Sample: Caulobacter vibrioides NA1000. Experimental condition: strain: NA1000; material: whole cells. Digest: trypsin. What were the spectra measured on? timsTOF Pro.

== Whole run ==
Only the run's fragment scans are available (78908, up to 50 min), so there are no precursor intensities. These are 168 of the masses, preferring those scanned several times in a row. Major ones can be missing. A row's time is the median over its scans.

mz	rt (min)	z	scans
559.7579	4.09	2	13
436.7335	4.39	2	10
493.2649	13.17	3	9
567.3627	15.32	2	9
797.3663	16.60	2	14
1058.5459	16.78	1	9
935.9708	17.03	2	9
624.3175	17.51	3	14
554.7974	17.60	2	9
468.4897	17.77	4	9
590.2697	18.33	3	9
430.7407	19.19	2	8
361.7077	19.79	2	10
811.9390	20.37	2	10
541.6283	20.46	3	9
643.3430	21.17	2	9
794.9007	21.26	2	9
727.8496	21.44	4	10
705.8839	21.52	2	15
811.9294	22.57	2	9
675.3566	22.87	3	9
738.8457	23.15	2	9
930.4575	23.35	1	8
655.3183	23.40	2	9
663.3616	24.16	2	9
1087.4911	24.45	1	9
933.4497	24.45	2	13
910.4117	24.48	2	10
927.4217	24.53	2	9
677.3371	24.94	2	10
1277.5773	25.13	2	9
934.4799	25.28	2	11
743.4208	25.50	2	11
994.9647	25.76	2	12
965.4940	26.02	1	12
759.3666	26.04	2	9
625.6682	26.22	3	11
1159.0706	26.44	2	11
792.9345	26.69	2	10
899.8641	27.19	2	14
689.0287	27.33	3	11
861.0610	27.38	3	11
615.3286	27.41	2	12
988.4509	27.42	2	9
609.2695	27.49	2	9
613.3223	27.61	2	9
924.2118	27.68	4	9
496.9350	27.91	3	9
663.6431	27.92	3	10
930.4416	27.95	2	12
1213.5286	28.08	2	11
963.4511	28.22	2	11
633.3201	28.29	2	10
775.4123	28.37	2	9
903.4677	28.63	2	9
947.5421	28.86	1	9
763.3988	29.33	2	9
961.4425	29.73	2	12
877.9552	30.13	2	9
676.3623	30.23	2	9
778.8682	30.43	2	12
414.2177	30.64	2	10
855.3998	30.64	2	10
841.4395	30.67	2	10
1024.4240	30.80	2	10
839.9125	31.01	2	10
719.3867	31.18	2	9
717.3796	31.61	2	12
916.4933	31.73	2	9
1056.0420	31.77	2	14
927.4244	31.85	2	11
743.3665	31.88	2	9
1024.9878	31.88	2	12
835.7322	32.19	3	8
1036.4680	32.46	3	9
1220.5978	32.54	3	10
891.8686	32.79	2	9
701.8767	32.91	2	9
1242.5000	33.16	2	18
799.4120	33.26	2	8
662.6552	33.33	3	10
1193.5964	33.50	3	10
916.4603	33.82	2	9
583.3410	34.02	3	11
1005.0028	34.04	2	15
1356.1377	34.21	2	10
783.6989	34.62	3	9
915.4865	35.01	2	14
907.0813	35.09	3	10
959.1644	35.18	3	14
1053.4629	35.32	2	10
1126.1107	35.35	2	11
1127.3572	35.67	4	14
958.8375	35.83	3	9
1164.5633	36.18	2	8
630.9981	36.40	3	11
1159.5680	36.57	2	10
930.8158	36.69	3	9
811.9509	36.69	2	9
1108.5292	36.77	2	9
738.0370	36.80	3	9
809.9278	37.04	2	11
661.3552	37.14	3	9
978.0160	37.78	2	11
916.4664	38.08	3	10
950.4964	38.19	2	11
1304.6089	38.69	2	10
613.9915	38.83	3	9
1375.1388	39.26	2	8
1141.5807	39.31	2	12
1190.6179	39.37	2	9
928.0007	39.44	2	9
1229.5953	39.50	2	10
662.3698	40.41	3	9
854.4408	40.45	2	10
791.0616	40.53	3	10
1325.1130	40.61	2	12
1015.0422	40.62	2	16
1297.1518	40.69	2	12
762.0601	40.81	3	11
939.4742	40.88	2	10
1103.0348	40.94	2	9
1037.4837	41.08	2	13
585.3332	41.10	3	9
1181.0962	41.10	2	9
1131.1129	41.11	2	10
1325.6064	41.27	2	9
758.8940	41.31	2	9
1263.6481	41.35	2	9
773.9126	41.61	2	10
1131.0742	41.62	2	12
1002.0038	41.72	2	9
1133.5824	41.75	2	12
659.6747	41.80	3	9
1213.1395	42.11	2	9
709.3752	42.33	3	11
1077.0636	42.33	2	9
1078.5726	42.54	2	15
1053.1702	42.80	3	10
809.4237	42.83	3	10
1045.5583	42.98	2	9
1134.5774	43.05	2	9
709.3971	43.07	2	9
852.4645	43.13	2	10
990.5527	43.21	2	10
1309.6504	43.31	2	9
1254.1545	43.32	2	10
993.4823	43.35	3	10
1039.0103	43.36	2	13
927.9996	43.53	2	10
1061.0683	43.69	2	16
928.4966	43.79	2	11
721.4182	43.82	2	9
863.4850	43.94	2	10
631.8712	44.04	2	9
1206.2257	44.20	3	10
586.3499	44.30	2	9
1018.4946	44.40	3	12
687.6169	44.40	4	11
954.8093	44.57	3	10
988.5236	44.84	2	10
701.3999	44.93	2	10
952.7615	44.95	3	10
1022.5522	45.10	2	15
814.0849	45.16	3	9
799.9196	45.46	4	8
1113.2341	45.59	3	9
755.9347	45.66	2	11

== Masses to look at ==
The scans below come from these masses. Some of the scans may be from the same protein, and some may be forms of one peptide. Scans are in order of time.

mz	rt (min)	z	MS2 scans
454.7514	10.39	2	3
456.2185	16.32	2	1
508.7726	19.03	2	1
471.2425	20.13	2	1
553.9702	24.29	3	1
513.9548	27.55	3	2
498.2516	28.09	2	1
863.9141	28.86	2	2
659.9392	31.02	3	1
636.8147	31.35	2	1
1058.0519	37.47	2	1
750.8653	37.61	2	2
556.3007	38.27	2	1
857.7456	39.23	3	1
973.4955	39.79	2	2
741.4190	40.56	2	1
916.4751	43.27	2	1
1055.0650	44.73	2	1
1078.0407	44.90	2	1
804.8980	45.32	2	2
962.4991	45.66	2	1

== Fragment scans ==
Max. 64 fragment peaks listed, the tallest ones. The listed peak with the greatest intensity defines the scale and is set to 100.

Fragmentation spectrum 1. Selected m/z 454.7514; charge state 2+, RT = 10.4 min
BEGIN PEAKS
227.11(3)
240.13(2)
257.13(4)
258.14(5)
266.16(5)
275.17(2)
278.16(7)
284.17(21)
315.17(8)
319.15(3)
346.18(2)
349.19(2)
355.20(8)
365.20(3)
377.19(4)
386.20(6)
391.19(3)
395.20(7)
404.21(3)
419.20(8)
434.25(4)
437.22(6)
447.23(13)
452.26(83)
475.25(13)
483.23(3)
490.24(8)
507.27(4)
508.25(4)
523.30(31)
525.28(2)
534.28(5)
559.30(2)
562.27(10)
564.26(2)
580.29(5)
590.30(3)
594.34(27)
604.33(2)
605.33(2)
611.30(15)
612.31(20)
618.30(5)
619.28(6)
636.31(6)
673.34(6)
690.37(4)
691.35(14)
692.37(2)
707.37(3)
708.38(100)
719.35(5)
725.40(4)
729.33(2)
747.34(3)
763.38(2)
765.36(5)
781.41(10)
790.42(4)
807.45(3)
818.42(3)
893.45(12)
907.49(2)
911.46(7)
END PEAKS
Rank 1: TVNAAPAHK
Confidence in the match: confident
Lower-ranked matches: none in contention
Labelled peaks:
- 284.17: y2
- 452.26: y4
- 523.30: y5
- 594.34: y6
- 708.38: y7
- 807.45: y8
- 315.17: b3
- 386.20: b4
- 266.16: y2-H2O
- 434.25: y4-H2O
- 691.35: y7-NH3
- 346.18: y7-NH3++
- 790.42: y8-NH3
- 240.13: int(AAP)
- 257.13: int(NAA)

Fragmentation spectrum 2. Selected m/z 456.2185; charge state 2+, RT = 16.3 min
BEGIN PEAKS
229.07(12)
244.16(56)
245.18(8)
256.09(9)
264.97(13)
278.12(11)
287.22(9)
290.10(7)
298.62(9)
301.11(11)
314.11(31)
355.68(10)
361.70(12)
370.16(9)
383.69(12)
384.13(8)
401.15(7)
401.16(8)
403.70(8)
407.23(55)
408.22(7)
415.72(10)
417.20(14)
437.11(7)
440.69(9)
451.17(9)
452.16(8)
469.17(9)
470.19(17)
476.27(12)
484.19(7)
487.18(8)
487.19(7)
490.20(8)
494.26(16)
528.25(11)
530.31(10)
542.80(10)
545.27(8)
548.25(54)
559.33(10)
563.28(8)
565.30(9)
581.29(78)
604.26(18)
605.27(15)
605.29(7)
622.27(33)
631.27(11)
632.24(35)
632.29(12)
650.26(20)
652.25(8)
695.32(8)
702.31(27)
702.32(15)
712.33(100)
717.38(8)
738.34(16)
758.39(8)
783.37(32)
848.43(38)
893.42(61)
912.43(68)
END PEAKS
Rank 1: QAMSSYPK
Confidence in the match: confident
Lower-ranked matches: none in contention
Labelled peaks:
- 244.16: y2
- 407.23: y3
- 494.26: y4
- 581.29: y5
- 712.33: y6
- 783.37: y7
- 563.28: y5-H2O
- 314.11: b3-NH3
- 401.15: b4-NH3
- 487.19: b5-H2O
- 650.26: b6-H2O

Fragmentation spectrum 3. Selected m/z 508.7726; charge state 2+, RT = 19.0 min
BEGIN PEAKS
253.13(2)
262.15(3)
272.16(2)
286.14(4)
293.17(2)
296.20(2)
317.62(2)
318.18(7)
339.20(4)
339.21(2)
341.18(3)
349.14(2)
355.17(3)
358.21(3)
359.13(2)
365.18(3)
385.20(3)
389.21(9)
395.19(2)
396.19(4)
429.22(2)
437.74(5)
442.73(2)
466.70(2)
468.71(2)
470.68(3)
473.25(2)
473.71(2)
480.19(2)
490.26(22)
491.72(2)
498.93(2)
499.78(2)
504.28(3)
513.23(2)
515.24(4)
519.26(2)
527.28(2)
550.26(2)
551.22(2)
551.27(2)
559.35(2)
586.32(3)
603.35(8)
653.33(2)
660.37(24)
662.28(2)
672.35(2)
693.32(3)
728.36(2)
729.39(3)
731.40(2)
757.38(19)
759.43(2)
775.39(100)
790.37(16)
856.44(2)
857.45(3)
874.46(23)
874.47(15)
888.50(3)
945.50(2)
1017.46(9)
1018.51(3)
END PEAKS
Rank 1: AAVN[Deamidated]GLTAGGGK
Confidence in the match: confident
Lower-ranked matches: none in contention
Labelled peaks:
- 318.18: y4
- 389.21: y5
- 490.26: y6
- 603.35: y7
- 660.37: y8
- 775.39: y9
- 874.46: y10
- 437.74: y10++
- 945.50: y11
- 473.25: y11++
- 527.28: b6
- 586.32: y7-NH3
- 293.17: y7-H2O++
- 757.38: y9-H2O
- 396.19: b5-H2O
- 272.16: int(GLT)
- 286.14: int(AVN[Deamidated])

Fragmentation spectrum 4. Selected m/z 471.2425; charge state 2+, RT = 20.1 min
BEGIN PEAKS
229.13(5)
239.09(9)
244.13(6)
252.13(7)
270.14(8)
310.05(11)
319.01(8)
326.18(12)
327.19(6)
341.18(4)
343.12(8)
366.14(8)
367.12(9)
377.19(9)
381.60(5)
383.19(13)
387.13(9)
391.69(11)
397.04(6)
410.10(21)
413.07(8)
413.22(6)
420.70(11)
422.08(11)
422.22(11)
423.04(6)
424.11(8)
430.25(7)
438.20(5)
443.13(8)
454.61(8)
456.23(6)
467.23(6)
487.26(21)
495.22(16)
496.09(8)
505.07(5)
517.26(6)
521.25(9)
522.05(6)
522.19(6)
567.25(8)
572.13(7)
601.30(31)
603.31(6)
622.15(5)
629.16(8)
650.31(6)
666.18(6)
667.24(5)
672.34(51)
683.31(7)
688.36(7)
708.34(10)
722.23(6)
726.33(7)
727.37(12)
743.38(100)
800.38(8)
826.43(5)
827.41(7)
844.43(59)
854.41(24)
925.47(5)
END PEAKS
Rank 1: PTAANGSPAR
Confidence in the match: confident
Lower-ranked matches: none in contention
Labelled peaks:
- 430.25: y4
- 487.26: y5
- 601.30: y6
- 672.34: y7
- 743.38: y8
- 844.43: y9
- 270.14: b3
- 341.18: b4
- 229.13: y2-NH3
- 326.18: y3-NH3
- 413.22: y4-NH3
- 826.43: y9-H2O
- 827.41: y9-NH3
- 252.13: b3-H2O
- 438.20: b5-NH3
- 495.22: b6-NH3
- 244.13: int(TAA)

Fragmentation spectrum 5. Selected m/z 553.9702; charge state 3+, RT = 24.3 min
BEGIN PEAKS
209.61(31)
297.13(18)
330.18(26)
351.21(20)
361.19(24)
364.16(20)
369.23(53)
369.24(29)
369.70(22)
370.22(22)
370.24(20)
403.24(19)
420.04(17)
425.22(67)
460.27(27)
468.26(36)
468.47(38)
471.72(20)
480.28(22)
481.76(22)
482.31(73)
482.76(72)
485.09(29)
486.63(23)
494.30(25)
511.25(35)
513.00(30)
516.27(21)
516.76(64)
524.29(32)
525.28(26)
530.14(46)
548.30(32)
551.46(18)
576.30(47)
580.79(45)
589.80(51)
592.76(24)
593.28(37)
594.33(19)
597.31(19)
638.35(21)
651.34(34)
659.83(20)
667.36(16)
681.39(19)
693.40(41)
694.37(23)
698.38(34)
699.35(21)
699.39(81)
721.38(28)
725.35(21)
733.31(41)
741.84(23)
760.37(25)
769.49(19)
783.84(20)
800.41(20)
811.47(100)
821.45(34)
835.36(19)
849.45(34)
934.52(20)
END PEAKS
Rank 1: LRDHAGAQLSELPPR
Confidence in the match: confident
Lower-ranked matches: none in contention
Labelled peaks:
- 369.23: y3
- 482.31: y4
- 698.38: y6
- 811.47: y7
- 638.35: y12++
- 721.38: b7
- 361.19: b7++
- 849.45: b8
- 425.22: b8++
- 481.76: b9++
- 525.28: b10++
- 589.80: b11++
- 351.21: y3-H2O
- 594.33: y5-NH3
- 516.27: b10-H2O++
- 516.76: b10-NH3++
- 580.79: b11-H2O++
- 548.30: precursor-NH3+++

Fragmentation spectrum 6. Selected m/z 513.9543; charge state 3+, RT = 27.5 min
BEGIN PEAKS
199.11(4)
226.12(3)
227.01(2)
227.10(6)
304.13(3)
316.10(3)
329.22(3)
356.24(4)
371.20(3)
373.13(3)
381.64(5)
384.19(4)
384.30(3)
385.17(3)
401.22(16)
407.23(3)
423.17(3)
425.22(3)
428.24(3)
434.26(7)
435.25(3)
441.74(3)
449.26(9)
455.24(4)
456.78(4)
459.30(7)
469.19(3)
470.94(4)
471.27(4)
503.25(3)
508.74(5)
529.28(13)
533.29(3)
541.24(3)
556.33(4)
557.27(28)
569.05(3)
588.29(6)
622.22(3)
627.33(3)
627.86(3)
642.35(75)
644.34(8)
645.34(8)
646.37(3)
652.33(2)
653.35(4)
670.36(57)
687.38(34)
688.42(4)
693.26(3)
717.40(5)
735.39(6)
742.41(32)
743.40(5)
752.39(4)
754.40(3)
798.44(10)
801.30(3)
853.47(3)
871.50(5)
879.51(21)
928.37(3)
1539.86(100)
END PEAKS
Rank 1: ERAEALKVEIPER
Confidence in the match: confident
Lower-ranked matches: none in contention
Labelled peaks:
- 401.22: y3
- 742.41: y6
- 627.86: y11++
- 470.94: y12+++
- 557.27: b5
- 670.36: b6
- 798.44: b7
- 449.26: b8++
- 384.19: y3-NH3
- 853.47: y7-NH3
- 652.33: b6-H2O
- 879.51: b8-H2O
- 529.28: a5
- 1539.86: precursor
- 471.27: y12+++ iso1

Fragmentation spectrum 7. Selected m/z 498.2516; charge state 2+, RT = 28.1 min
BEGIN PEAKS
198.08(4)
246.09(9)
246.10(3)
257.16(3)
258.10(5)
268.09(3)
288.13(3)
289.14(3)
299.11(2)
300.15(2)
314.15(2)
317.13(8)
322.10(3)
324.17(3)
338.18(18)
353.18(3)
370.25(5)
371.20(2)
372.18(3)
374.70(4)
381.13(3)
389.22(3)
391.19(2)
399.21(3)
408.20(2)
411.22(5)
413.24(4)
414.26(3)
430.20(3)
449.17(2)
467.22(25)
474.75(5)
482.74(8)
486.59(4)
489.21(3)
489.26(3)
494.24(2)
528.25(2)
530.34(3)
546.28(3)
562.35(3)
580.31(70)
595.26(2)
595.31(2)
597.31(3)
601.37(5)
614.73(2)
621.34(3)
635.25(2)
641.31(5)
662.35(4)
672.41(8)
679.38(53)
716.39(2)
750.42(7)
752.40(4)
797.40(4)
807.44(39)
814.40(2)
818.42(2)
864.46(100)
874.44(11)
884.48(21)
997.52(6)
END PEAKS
Rank 1: MGGAVLEYR
Confidence in the match: confident
Lower-ranked matches: none in contention
Labelled peaks:
- 338.18: y2
- 467.22: y3
- 580.31: y4
- 679.38: y5
- 750.42: y6
- 807.44: y7
- 864.46: y8
- 246.09: b3
- 317.13: b4
- 662.35: y5-NH3

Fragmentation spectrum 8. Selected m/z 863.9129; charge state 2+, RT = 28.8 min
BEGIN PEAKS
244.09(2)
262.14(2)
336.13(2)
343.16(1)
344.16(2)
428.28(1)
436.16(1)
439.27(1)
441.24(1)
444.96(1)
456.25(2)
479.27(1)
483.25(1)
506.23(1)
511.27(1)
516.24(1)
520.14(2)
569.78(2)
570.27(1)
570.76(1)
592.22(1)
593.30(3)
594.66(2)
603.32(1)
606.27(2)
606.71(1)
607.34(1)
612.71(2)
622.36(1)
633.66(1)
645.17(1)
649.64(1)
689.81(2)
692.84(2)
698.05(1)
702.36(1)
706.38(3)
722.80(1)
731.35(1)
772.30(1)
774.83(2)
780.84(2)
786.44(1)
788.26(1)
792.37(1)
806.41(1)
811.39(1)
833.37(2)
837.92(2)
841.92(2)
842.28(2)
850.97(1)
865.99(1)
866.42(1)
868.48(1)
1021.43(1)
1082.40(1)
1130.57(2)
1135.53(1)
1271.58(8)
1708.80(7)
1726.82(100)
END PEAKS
Rank 1: DAGVIHIDGGSVTNEDK
Confidence in the match: probable
Lower-ranked matches: none in contention
Labelled peaks:
- 262.14: y2
- 606.27: y5
- 792.37: y7
- 1021.43: y10
- 1271.58: y12
- 692.84: y13++
- 806.41: y16++
- 244.09: b3
- 343.16: b4
- 456.25: b5
- 593.30: b6
- 706.38: b7
- 1726.82: precursor

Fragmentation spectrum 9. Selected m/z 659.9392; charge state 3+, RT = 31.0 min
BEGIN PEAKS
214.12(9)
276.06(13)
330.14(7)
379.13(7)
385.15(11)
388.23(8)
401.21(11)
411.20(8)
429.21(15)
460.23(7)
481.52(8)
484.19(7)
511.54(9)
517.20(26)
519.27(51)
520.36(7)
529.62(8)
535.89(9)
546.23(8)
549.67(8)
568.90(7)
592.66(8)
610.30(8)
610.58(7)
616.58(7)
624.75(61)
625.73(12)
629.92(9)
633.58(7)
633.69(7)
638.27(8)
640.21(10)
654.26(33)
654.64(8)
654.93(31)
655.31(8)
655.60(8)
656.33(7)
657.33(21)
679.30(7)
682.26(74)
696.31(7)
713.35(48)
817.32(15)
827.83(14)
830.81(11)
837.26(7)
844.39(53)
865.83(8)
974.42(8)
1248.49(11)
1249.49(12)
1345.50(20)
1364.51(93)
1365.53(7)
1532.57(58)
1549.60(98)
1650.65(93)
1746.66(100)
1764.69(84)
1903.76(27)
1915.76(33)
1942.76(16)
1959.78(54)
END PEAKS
Rank 1: GGVNTWDC[Carbamidomethyl]DEMGHMNVR
Confidence in the match: confident
Lower-ranked matches: none in contention
Labelled peaks:
- 388.23: y3
- 519.27: y4
- 656.33: y5
- 713.35: y6
- 844.39: y7
- 1248.49: y10
- 624.75: y10++
- 682.26: y11++
- 1549.60: y12
- 1650.65: y13
- 1764.69: y14
- 214.12: b3
- 429.21: b5
- 696.31: y6-NH3
- 1345.50: y11-H2O
- 1532.57: y12-NH3
- 817.32: y13-NH3++
- 1746.66: y14-H2O
- 1903.76: y16-NH3
- 411.20: b5-H2O
- 654.26: precursor-NH3+++
- 276.06: int(DC[Carbamidomethyl])
- 517.20: int(NTWD)
- 1249.49: y10 iso1

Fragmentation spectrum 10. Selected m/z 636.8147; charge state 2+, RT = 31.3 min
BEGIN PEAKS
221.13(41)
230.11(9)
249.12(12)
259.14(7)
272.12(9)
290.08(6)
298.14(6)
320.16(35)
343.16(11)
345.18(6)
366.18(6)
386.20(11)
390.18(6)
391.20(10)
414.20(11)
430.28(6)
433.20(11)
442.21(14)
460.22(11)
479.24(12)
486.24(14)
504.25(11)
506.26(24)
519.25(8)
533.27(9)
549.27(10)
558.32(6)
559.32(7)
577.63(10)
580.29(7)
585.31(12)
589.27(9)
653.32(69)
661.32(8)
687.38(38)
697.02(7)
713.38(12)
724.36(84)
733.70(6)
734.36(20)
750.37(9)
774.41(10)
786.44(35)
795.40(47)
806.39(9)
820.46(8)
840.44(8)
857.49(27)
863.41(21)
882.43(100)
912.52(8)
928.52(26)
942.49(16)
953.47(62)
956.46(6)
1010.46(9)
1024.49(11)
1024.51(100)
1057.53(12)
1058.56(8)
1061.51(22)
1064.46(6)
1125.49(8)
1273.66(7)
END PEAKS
Rank 1: TFAASAAFTETR
Confidence in the match: confident
Lower-ranked matches: none in contention
Labelled peaks:
- 506.26: y4
- 653.32: y5
- 724.36: y6
- 795.40: y7
- 882.43: y8
- 953.47: y9
- 1024.51: y10
- 249.12: b2
- 320.16: b3
- 391.20: b4
- 549.27: b6
- 259.14: y2-NH3
- 433.20: y8-NH3++
- 460.22: b5-H2O
- 221.13: a2
- 230.11: int(AAS)
Probably mixed in: AAAEAAVEQLAAR/2 at m/z 635.84, with b4 343.16, b5 414.20, y4 430.28, y6 687.38, y9 928.52

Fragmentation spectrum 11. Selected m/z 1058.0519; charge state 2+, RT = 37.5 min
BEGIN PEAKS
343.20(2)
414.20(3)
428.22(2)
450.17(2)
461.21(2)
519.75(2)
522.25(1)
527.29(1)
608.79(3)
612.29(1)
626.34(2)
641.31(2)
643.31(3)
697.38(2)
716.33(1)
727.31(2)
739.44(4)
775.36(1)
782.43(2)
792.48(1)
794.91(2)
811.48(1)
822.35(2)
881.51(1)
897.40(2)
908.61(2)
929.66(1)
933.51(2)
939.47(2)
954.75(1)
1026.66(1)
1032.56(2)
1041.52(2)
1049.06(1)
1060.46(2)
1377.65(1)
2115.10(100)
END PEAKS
Rank 1: LADAGVIVAAGHTNALYATMR
Confidence in the match: probable
Lower-ranked matches: none in contention
Labelled peaks:
- 641.31: y5
- 939.47: y8
- 428.22: b5
- 527.29: b6
- 739.44: b8
- 881.51: b10
- 461.21: y4-NH3
- 1049.06: precursor-H2O++
- 2115.10: precursor

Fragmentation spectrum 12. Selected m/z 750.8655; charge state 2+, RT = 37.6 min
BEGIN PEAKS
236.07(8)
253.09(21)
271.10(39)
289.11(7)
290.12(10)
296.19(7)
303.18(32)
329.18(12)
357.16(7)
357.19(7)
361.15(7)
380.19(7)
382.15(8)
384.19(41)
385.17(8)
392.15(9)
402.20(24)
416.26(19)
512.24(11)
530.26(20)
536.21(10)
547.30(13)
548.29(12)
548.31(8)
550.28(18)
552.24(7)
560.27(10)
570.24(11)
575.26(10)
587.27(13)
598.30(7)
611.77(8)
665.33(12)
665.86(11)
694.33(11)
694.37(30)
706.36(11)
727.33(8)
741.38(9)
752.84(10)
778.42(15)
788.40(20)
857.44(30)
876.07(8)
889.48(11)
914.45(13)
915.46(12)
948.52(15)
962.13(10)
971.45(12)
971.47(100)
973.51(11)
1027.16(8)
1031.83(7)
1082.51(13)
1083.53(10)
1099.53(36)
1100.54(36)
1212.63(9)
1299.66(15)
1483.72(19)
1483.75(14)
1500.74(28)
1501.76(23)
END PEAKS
Rank 1: NSSLQGGYFMIGAR
Confidence in the match: confident
Lower-ranked matches: none in contention
Labelled peaks:
- 303.18: y3
- 416.26: y4
- 547.30: y5
- 694.37: y6
- 857.44: y7
- 914.45: y8
- 971.47: y9
- 1099.53: y10
- 550.28: y10++
- 1212.63: y11
- 1299.66: y12
- 289.11: b3
- 402.20: b4
- 530.26: b5
- 587.27: b6
- 1082.51: y10-NH3
- 598.30: y11-NH3++
- 271.10: b3-H2O
- 384.19: b4-H2O
- 385.17: b4-NH3
- 512.24: b5-H2O
- 570.24: b6-NH3
- 329.18: int(SLQ)
- 1100.54: y10 iso1

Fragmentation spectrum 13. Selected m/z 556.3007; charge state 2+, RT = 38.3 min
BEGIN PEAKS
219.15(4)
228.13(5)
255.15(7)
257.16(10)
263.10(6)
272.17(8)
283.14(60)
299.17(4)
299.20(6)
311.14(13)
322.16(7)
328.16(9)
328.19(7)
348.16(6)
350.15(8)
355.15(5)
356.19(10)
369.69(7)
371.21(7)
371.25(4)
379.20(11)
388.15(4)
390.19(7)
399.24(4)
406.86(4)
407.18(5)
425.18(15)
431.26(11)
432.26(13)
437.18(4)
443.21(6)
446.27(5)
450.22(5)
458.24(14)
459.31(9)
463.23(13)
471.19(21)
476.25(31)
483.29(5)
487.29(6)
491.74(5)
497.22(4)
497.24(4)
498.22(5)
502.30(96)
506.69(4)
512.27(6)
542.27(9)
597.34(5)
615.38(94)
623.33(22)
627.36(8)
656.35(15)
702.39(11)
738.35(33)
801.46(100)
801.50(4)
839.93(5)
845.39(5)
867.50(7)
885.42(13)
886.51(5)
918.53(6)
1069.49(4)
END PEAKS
Rank 1: FYWIAGGVAK
Confidence in the match: confident
Lower-ranked matches: none in contention
Labelled peaks:
- 431.26: y5
- 502.30: y6
- 615.38: y7
- 801.46: y8
- 311.14: b2
- 497.22: b3
- 738.35: b6
- 283.14: a2
- 299.17: int(IAGG)
- 371.21: int(WIA)
- 463.23: int(YWI)

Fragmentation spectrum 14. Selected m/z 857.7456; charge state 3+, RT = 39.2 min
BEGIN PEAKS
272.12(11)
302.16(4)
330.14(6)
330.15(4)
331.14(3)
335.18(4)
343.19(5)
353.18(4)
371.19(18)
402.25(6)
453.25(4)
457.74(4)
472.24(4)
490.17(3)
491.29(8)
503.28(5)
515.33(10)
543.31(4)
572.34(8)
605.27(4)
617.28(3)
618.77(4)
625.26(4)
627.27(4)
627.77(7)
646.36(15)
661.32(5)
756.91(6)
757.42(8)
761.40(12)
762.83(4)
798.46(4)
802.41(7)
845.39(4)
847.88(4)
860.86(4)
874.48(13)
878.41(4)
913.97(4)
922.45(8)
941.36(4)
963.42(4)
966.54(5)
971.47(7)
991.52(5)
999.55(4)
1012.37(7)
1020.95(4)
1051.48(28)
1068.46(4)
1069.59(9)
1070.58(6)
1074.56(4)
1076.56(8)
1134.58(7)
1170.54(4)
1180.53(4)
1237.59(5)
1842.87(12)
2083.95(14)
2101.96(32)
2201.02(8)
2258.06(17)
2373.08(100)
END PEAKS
Rank 1: VVDGVC[Carbamidomethyl]VDDHGTLAGSDLDMIGAVR
Confidence in the match: confident
Lower-ranked matches: none in contention
Labelled peaks:
- 402.25: y4
- 515.33: y5
- 646.36: y6
- 761.40: y7
- 874.48: y8
- 1076.56: y10
- 1842.87: y18
- 971.47: y19++
- 2101.96: y20
- 1051.48: y20++
- 2201.02: y21
- 2258.06: y22
- 2373.08: y23
- 371.19: b4
- 627.77: b12++
- 963.42: b19++
- 2083.95: y20-H2O
- 353.18: b4-H2O
- 618.77: b12-H2O++
- 272.12: int(VDG)

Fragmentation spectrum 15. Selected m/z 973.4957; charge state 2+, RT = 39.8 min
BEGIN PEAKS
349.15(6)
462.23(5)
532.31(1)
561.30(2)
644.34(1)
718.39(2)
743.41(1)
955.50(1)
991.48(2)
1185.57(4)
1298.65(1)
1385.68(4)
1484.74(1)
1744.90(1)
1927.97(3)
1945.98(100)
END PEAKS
Rank 1: SNFIVSIGHGTDEGLFPR
Confidence in the match: probable
Lower-ranked matches: none in contention
Labelled peaks:
- 718.39: y6
- 991.48: y9
- 1185.57: y11
- 1298.65: y12
- 1385.68: y13
- 1484.74: y14
- 1744.90: y16
- 349.15: b3
- 462.23: b4
- 561.30: b5
- 955.50: b9
- 743.41: b7-H2O
- 1945.98: precursor

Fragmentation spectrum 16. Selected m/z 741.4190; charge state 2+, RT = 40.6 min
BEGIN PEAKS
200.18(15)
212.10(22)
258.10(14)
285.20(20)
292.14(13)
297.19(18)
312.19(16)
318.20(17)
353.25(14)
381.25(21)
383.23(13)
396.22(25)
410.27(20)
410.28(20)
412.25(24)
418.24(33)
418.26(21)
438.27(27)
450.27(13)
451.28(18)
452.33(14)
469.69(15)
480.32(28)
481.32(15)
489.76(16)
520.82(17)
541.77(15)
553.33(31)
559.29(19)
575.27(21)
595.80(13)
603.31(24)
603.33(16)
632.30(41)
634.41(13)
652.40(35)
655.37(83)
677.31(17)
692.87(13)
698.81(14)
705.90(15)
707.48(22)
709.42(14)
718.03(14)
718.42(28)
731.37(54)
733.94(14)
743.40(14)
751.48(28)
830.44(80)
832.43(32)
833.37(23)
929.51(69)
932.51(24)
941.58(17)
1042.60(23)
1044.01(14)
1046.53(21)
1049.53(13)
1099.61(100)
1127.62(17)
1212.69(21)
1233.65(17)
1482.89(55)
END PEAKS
Rank 1: ATPIGLVVVGDGIDR
Confidence in the match: confident
Lower-ranked matches: none in contention
Labelled peaks:
- 575.27: y5
- 632.30: y6
- 731.37: y7
- 830.44: y8
- 929.51: y9
- 1042.60: y10
- 1099.61: y11
- 1212.69: y12
- 655.37: y13++
- 705.90: y14++
- 383.23: b4
- 553.33: b6
- 652.40: b7
- 751.48: b8
- 381.25: int(PIGL)
- 480.32: int(PIGLV)

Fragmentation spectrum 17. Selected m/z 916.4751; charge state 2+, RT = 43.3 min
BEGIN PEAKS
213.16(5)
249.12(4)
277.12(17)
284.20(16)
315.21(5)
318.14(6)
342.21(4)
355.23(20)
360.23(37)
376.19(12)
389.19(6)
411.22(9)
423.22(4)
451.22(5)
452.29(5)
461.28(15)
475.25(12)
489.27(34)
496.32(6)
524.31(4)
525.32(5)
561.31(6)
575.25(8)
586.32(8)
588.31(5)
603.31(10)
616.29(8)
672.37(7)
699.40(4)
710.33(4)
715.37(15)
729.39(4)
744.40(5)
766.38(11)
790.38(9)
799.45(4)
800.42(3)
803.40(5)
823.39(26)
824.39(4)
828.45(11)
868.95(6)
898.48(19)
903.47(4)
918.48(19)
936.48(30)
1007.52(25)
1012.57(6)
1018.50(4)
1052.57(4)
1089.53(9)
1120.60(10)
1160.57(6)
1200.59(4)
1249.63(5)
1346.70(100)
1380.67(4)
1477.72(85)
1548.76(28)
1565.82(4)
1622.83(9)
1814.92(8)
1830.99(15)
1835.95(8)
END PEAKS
Rank 1: GLIAPGYAADLC[Carbamidomethyl]LLNDR
Confidence in the match: confident
Lower-ranked matches: none in contention
Labelled peaks:
- 790.38: y6
- 903.47: y7
- 1018.50: y8
- 1089.53: y9
- 1160.57: y10
- 1380.67: y12
- 1477.72: y13
- 1548.76: y14
- 284.20: b3
- 355.23: b4
- 452.29: b5
- 672.37: b7
- 318.14: int(PGY)
- 389.19: int(APGY)
- 575.25: int(PGYAAD)

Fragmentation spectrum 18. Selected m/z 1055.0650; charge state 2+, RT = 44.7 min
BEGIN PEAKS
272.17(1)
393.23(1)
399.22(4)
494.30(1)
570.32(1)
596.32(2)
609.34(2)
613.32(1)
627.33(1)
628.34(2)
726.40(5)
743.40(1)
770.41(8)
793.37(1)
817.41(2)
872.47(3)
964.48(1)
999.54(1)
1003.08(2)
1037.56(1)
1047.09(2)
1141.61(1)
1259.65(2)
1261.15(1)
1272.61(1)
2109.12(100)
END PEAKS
Rank 1: DGLILDVIEAAQTPSDAKPR
Confidence in the match: probable
Lower-ranked matches: none in contention
Labelled peaks:
- 272.17: y2
- 770.41: y7
- 999.54: y9
- 1141.61: y11
- 399.22: b4
- 627.33: b6
- 726.40: b7
- 494.30: b5-H2O
- 2109.12: precursor

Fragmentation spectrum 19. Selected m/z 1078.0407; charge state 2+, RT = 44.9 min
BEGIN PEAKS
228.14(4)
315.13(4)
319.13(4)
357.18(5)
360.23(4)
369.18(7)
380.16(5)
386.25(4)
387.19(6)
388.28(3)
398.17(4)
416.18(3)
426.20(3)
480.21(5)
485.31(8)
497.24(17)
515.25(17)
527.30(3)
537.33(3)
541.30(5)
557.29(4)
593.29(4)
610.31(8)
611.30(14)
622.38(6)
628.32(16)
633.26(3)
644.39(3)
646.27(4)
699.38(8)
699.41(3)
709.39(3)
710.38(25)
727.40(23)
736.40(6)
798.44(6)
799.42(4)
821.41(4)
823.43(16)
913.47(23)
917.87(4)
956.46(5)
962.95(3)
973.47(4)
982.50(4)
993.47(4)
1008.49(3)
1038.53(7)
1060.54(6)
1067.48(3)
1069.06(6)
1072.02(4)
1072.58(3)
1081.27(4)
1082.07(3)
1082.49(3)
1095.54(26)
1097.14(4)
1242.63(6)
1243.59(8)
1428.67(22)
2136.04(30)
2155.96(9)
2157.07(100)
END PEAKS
Rank 1: QDATVLVADFGGGTSDFSLVR
Confidence in the match: confident
Lower-ranked matches: none in contention
Labelled peaks:
- 736.40: y6
- 823.43: y7
- 1038.53: y10
- 1095.54: y11
- 1242.63: y12
- 1428.67: y14
- 315.13: b3
- 416.18: b4
- 515.25: b5
- 628.32: b6
- 727.40: b7
- 798.44: b8
- 913.47: b9
- 1060.54: b10
- 398.17: b4-H2O
- 497.24: b5-H2O
- 610.31: b6-H2O
- 611.30: b6-NH3
- 709.39: b7-H2O
- 710.38: b7-NH3
- 699.41: a7
- 1069.06: precursor-H2O++
- 387.19: int(DATV)

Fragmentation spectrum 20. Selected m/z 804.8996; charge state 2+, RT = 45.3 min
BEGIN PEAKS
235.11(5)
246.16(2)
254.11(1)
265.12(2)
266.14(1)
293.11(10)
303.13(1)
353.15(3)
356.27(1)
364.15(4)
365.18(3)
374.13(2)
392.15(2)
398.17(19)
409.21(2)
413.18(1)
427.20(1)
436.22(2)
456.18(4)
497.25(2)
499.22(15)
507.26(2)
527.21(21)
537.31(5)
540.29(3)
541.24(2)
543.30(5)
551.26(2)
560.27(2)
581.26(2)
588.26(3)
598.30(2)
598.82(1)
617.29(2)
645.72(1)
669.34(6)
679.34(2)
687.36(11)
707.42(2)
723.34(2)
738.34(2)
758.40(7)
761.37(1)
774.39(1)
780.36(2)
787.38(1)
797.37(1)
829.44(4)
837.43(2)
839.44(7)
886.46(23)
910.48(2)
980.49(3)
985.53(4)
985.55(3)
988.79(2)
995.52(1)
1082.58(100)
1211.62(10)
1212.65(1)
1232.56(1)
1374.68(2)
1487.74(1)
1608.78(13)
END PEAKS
Rank 1: YAYEPVGAAFFFAR
Confidence in the match: confident
Lower-ranked matches: none in contention
Labelled peaks:
- 246.16: y2
- 540.29: y4
- 687.36: y5
- 758.40: y6
- 829.44: y7
- 886.46: y8
- 985.53: y9
- 1082.58: y10
- 1211.62: y11
- 1374.68: y12
- 235.11: b2
- 398.17: b3
- 527.21: b4
- 723.34: b6
- 780.36: b7
- 679.34: y12-NH3++
- 499.22: a4
- 1608.78: precursor
- 265.12: int(YE-CO)
- 293.11: int(YE)

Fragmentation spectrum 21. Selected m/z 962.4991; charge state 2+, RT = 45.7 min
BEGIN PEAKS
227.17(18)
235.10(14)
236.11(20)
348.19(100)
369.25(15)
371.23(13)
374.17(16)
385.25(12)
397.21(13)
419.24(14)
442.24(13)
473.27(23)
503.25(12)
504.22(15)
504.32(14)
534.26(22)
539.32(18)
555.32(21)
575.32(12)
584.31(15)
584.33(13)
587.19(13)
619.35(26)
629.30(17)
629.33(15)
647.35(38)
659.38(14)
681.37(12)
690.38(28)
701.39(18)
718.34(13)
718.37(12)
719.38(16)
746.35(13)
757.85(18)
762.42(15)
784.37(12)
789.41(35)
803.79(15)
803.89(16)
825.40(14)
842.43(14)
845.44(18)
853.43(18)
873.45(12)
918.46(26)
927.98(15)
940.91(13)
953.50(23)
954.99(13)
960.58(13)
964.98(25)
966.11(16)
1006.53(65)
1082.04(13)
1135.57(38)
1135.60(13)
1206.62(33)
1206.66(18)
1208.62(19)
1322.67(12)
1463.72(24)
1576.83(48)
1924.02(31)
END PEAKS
Rank 1: AYLIGEAAEPFSWTLAGK
Confidence in the match: probable
Lower-ranked matches: none in contention
Labelled peaks:
- 762.42: y7
- 1006.53: y9
- 1135.57: y10
- 1206.62: y11
- 1463.72: y14
- 1576.83: y15
- 845.44: y16++
- 348.19: b3
- 647.35: b6
- 718.37: b7
- 789.41: b8
- 918.46: b9
- 371.23: y4-NH3
- 629.33: b6-H2O
- 619.35: a6
- 953.50: precursor-H2O++
- 374.17: int(EPF)

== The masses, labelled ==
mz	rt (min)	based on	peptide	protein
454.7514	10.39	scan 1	TVNAAPAHK	murD
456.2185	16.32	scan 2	QAMSSYPK	murD
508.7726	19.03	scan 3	AAVN[Deamidated]GLTAGGGK	murD
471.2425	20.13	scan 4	PTAANGSPAR	CCNA_00059
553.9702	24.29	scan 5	LRDHAGAQLSELPPR	Chaperone protein dnaK (A0A0H3C6X4)
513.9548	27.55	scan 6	ERAEALKVEIPER	Hot dog superfamily thioesterase (A0A0H3C3E4)
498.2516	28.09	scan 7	MGGAVLEYR	Hot dog superfamily thioesterase (A0A0H3C3E4)
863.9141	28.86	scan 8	DAGVIHIDGGSVTNEDK	-
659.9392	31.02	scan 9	GGVNTWDC[Carbamidomethyl]DEMGHMNVR	Hot dog superfamily thioesterase (A0A0H3C3E4)
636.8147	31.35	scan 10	TFAASAAFTETR	Chaperone protein dnaK (A0A0H3C6X4)
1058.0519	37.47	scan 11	LADAGVIVAAGHTNALYATMR	N-acetylglucosamine-6-phosphate deacetylase (A0A0H3C4P8)
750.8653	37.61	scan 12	NSSLQGGYFMIGAR	CCNA_00059
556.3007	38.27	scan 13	FYWIAGGVAK	murD
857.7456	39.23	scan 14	VVDGVC[Carbamidomethyl]VDDHGTLAGSDLDMIGAVR	N-acetylglucosamine-6-phosphate deacetylase (A0A0H3C4P8)
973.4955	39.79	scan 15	SNFIVSIGHGTDEGLFPR	CCNA_00059
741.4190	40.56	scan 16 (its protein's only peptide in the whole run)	ATPIGLVVVGDGIDR	Glycosyltransferase (A0A0H3C4M0) (rests on one peptide)
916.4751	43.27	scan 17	GLIAPGYAADLC[Carbamidomethyl]LLNDR	N-acetylglucosamine-6-phosphate deacetylase (A0A0H3C4P8)
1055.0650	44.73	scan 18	DGLILDVIEAAQTPSDAKPR	N-acetylglucosamine-6-phosphate deacetylase (A0A0H3C4P8)
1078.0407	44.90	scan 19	QDATVLVADFGGGTSDFSLVR	Chaperone protein dnaK (A0A0H3C6X4)
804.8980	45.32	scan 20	YAYEPVGAAFFFAR	Chaperone protein dnaK (A0A0H3C6X4)
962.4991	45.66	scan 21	AYLIGEAAEPFSWTLAGK	murD

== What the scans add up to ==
- Scans 1, 2, 3, 13 and 21: 5 peptides of UDP-N-acetylmuramoylalanine--D-glutamate ligase (murD, B8H096). These scans cover residues 106-114, 352-369, 386-403 and 456-467 of its 471 residues.
- Scans 4, 12 and 15: 3 peptides of Putative NADH dehydrogenase/NAD(P)H nitroreductase CCNA_00059 (CCNA_00059, B8GXF0). These scans cover residues 43-52, 123-136 and 165-182 of its 195 residues.
- Scans 5, 10, 19 and 20: 4 peptides of Chaperone protein dnaK (CCNA_01543, A0A0H3C6X4). These scans cover residues 96-107, 126-140, 177-190 and 194-214 of its 446 residues.
- Scans 6, 7 and 9: 3 peptides of Hot dog superfamily thioesterase (CCNA_00361, A0A0H3C3E4). These scans cover residues 15-31, 136-148 and 227-235 of its 315 residues.
- Scans 11, 14, 17 and 18: 4 peptides of N-acetylglucosamine-6-phosphate deacetylase (CCNA_00452, A0A0H3C4P8). These scans cover residues 26-45, 182-202, 293-317 and 349-365 of its 378 residues.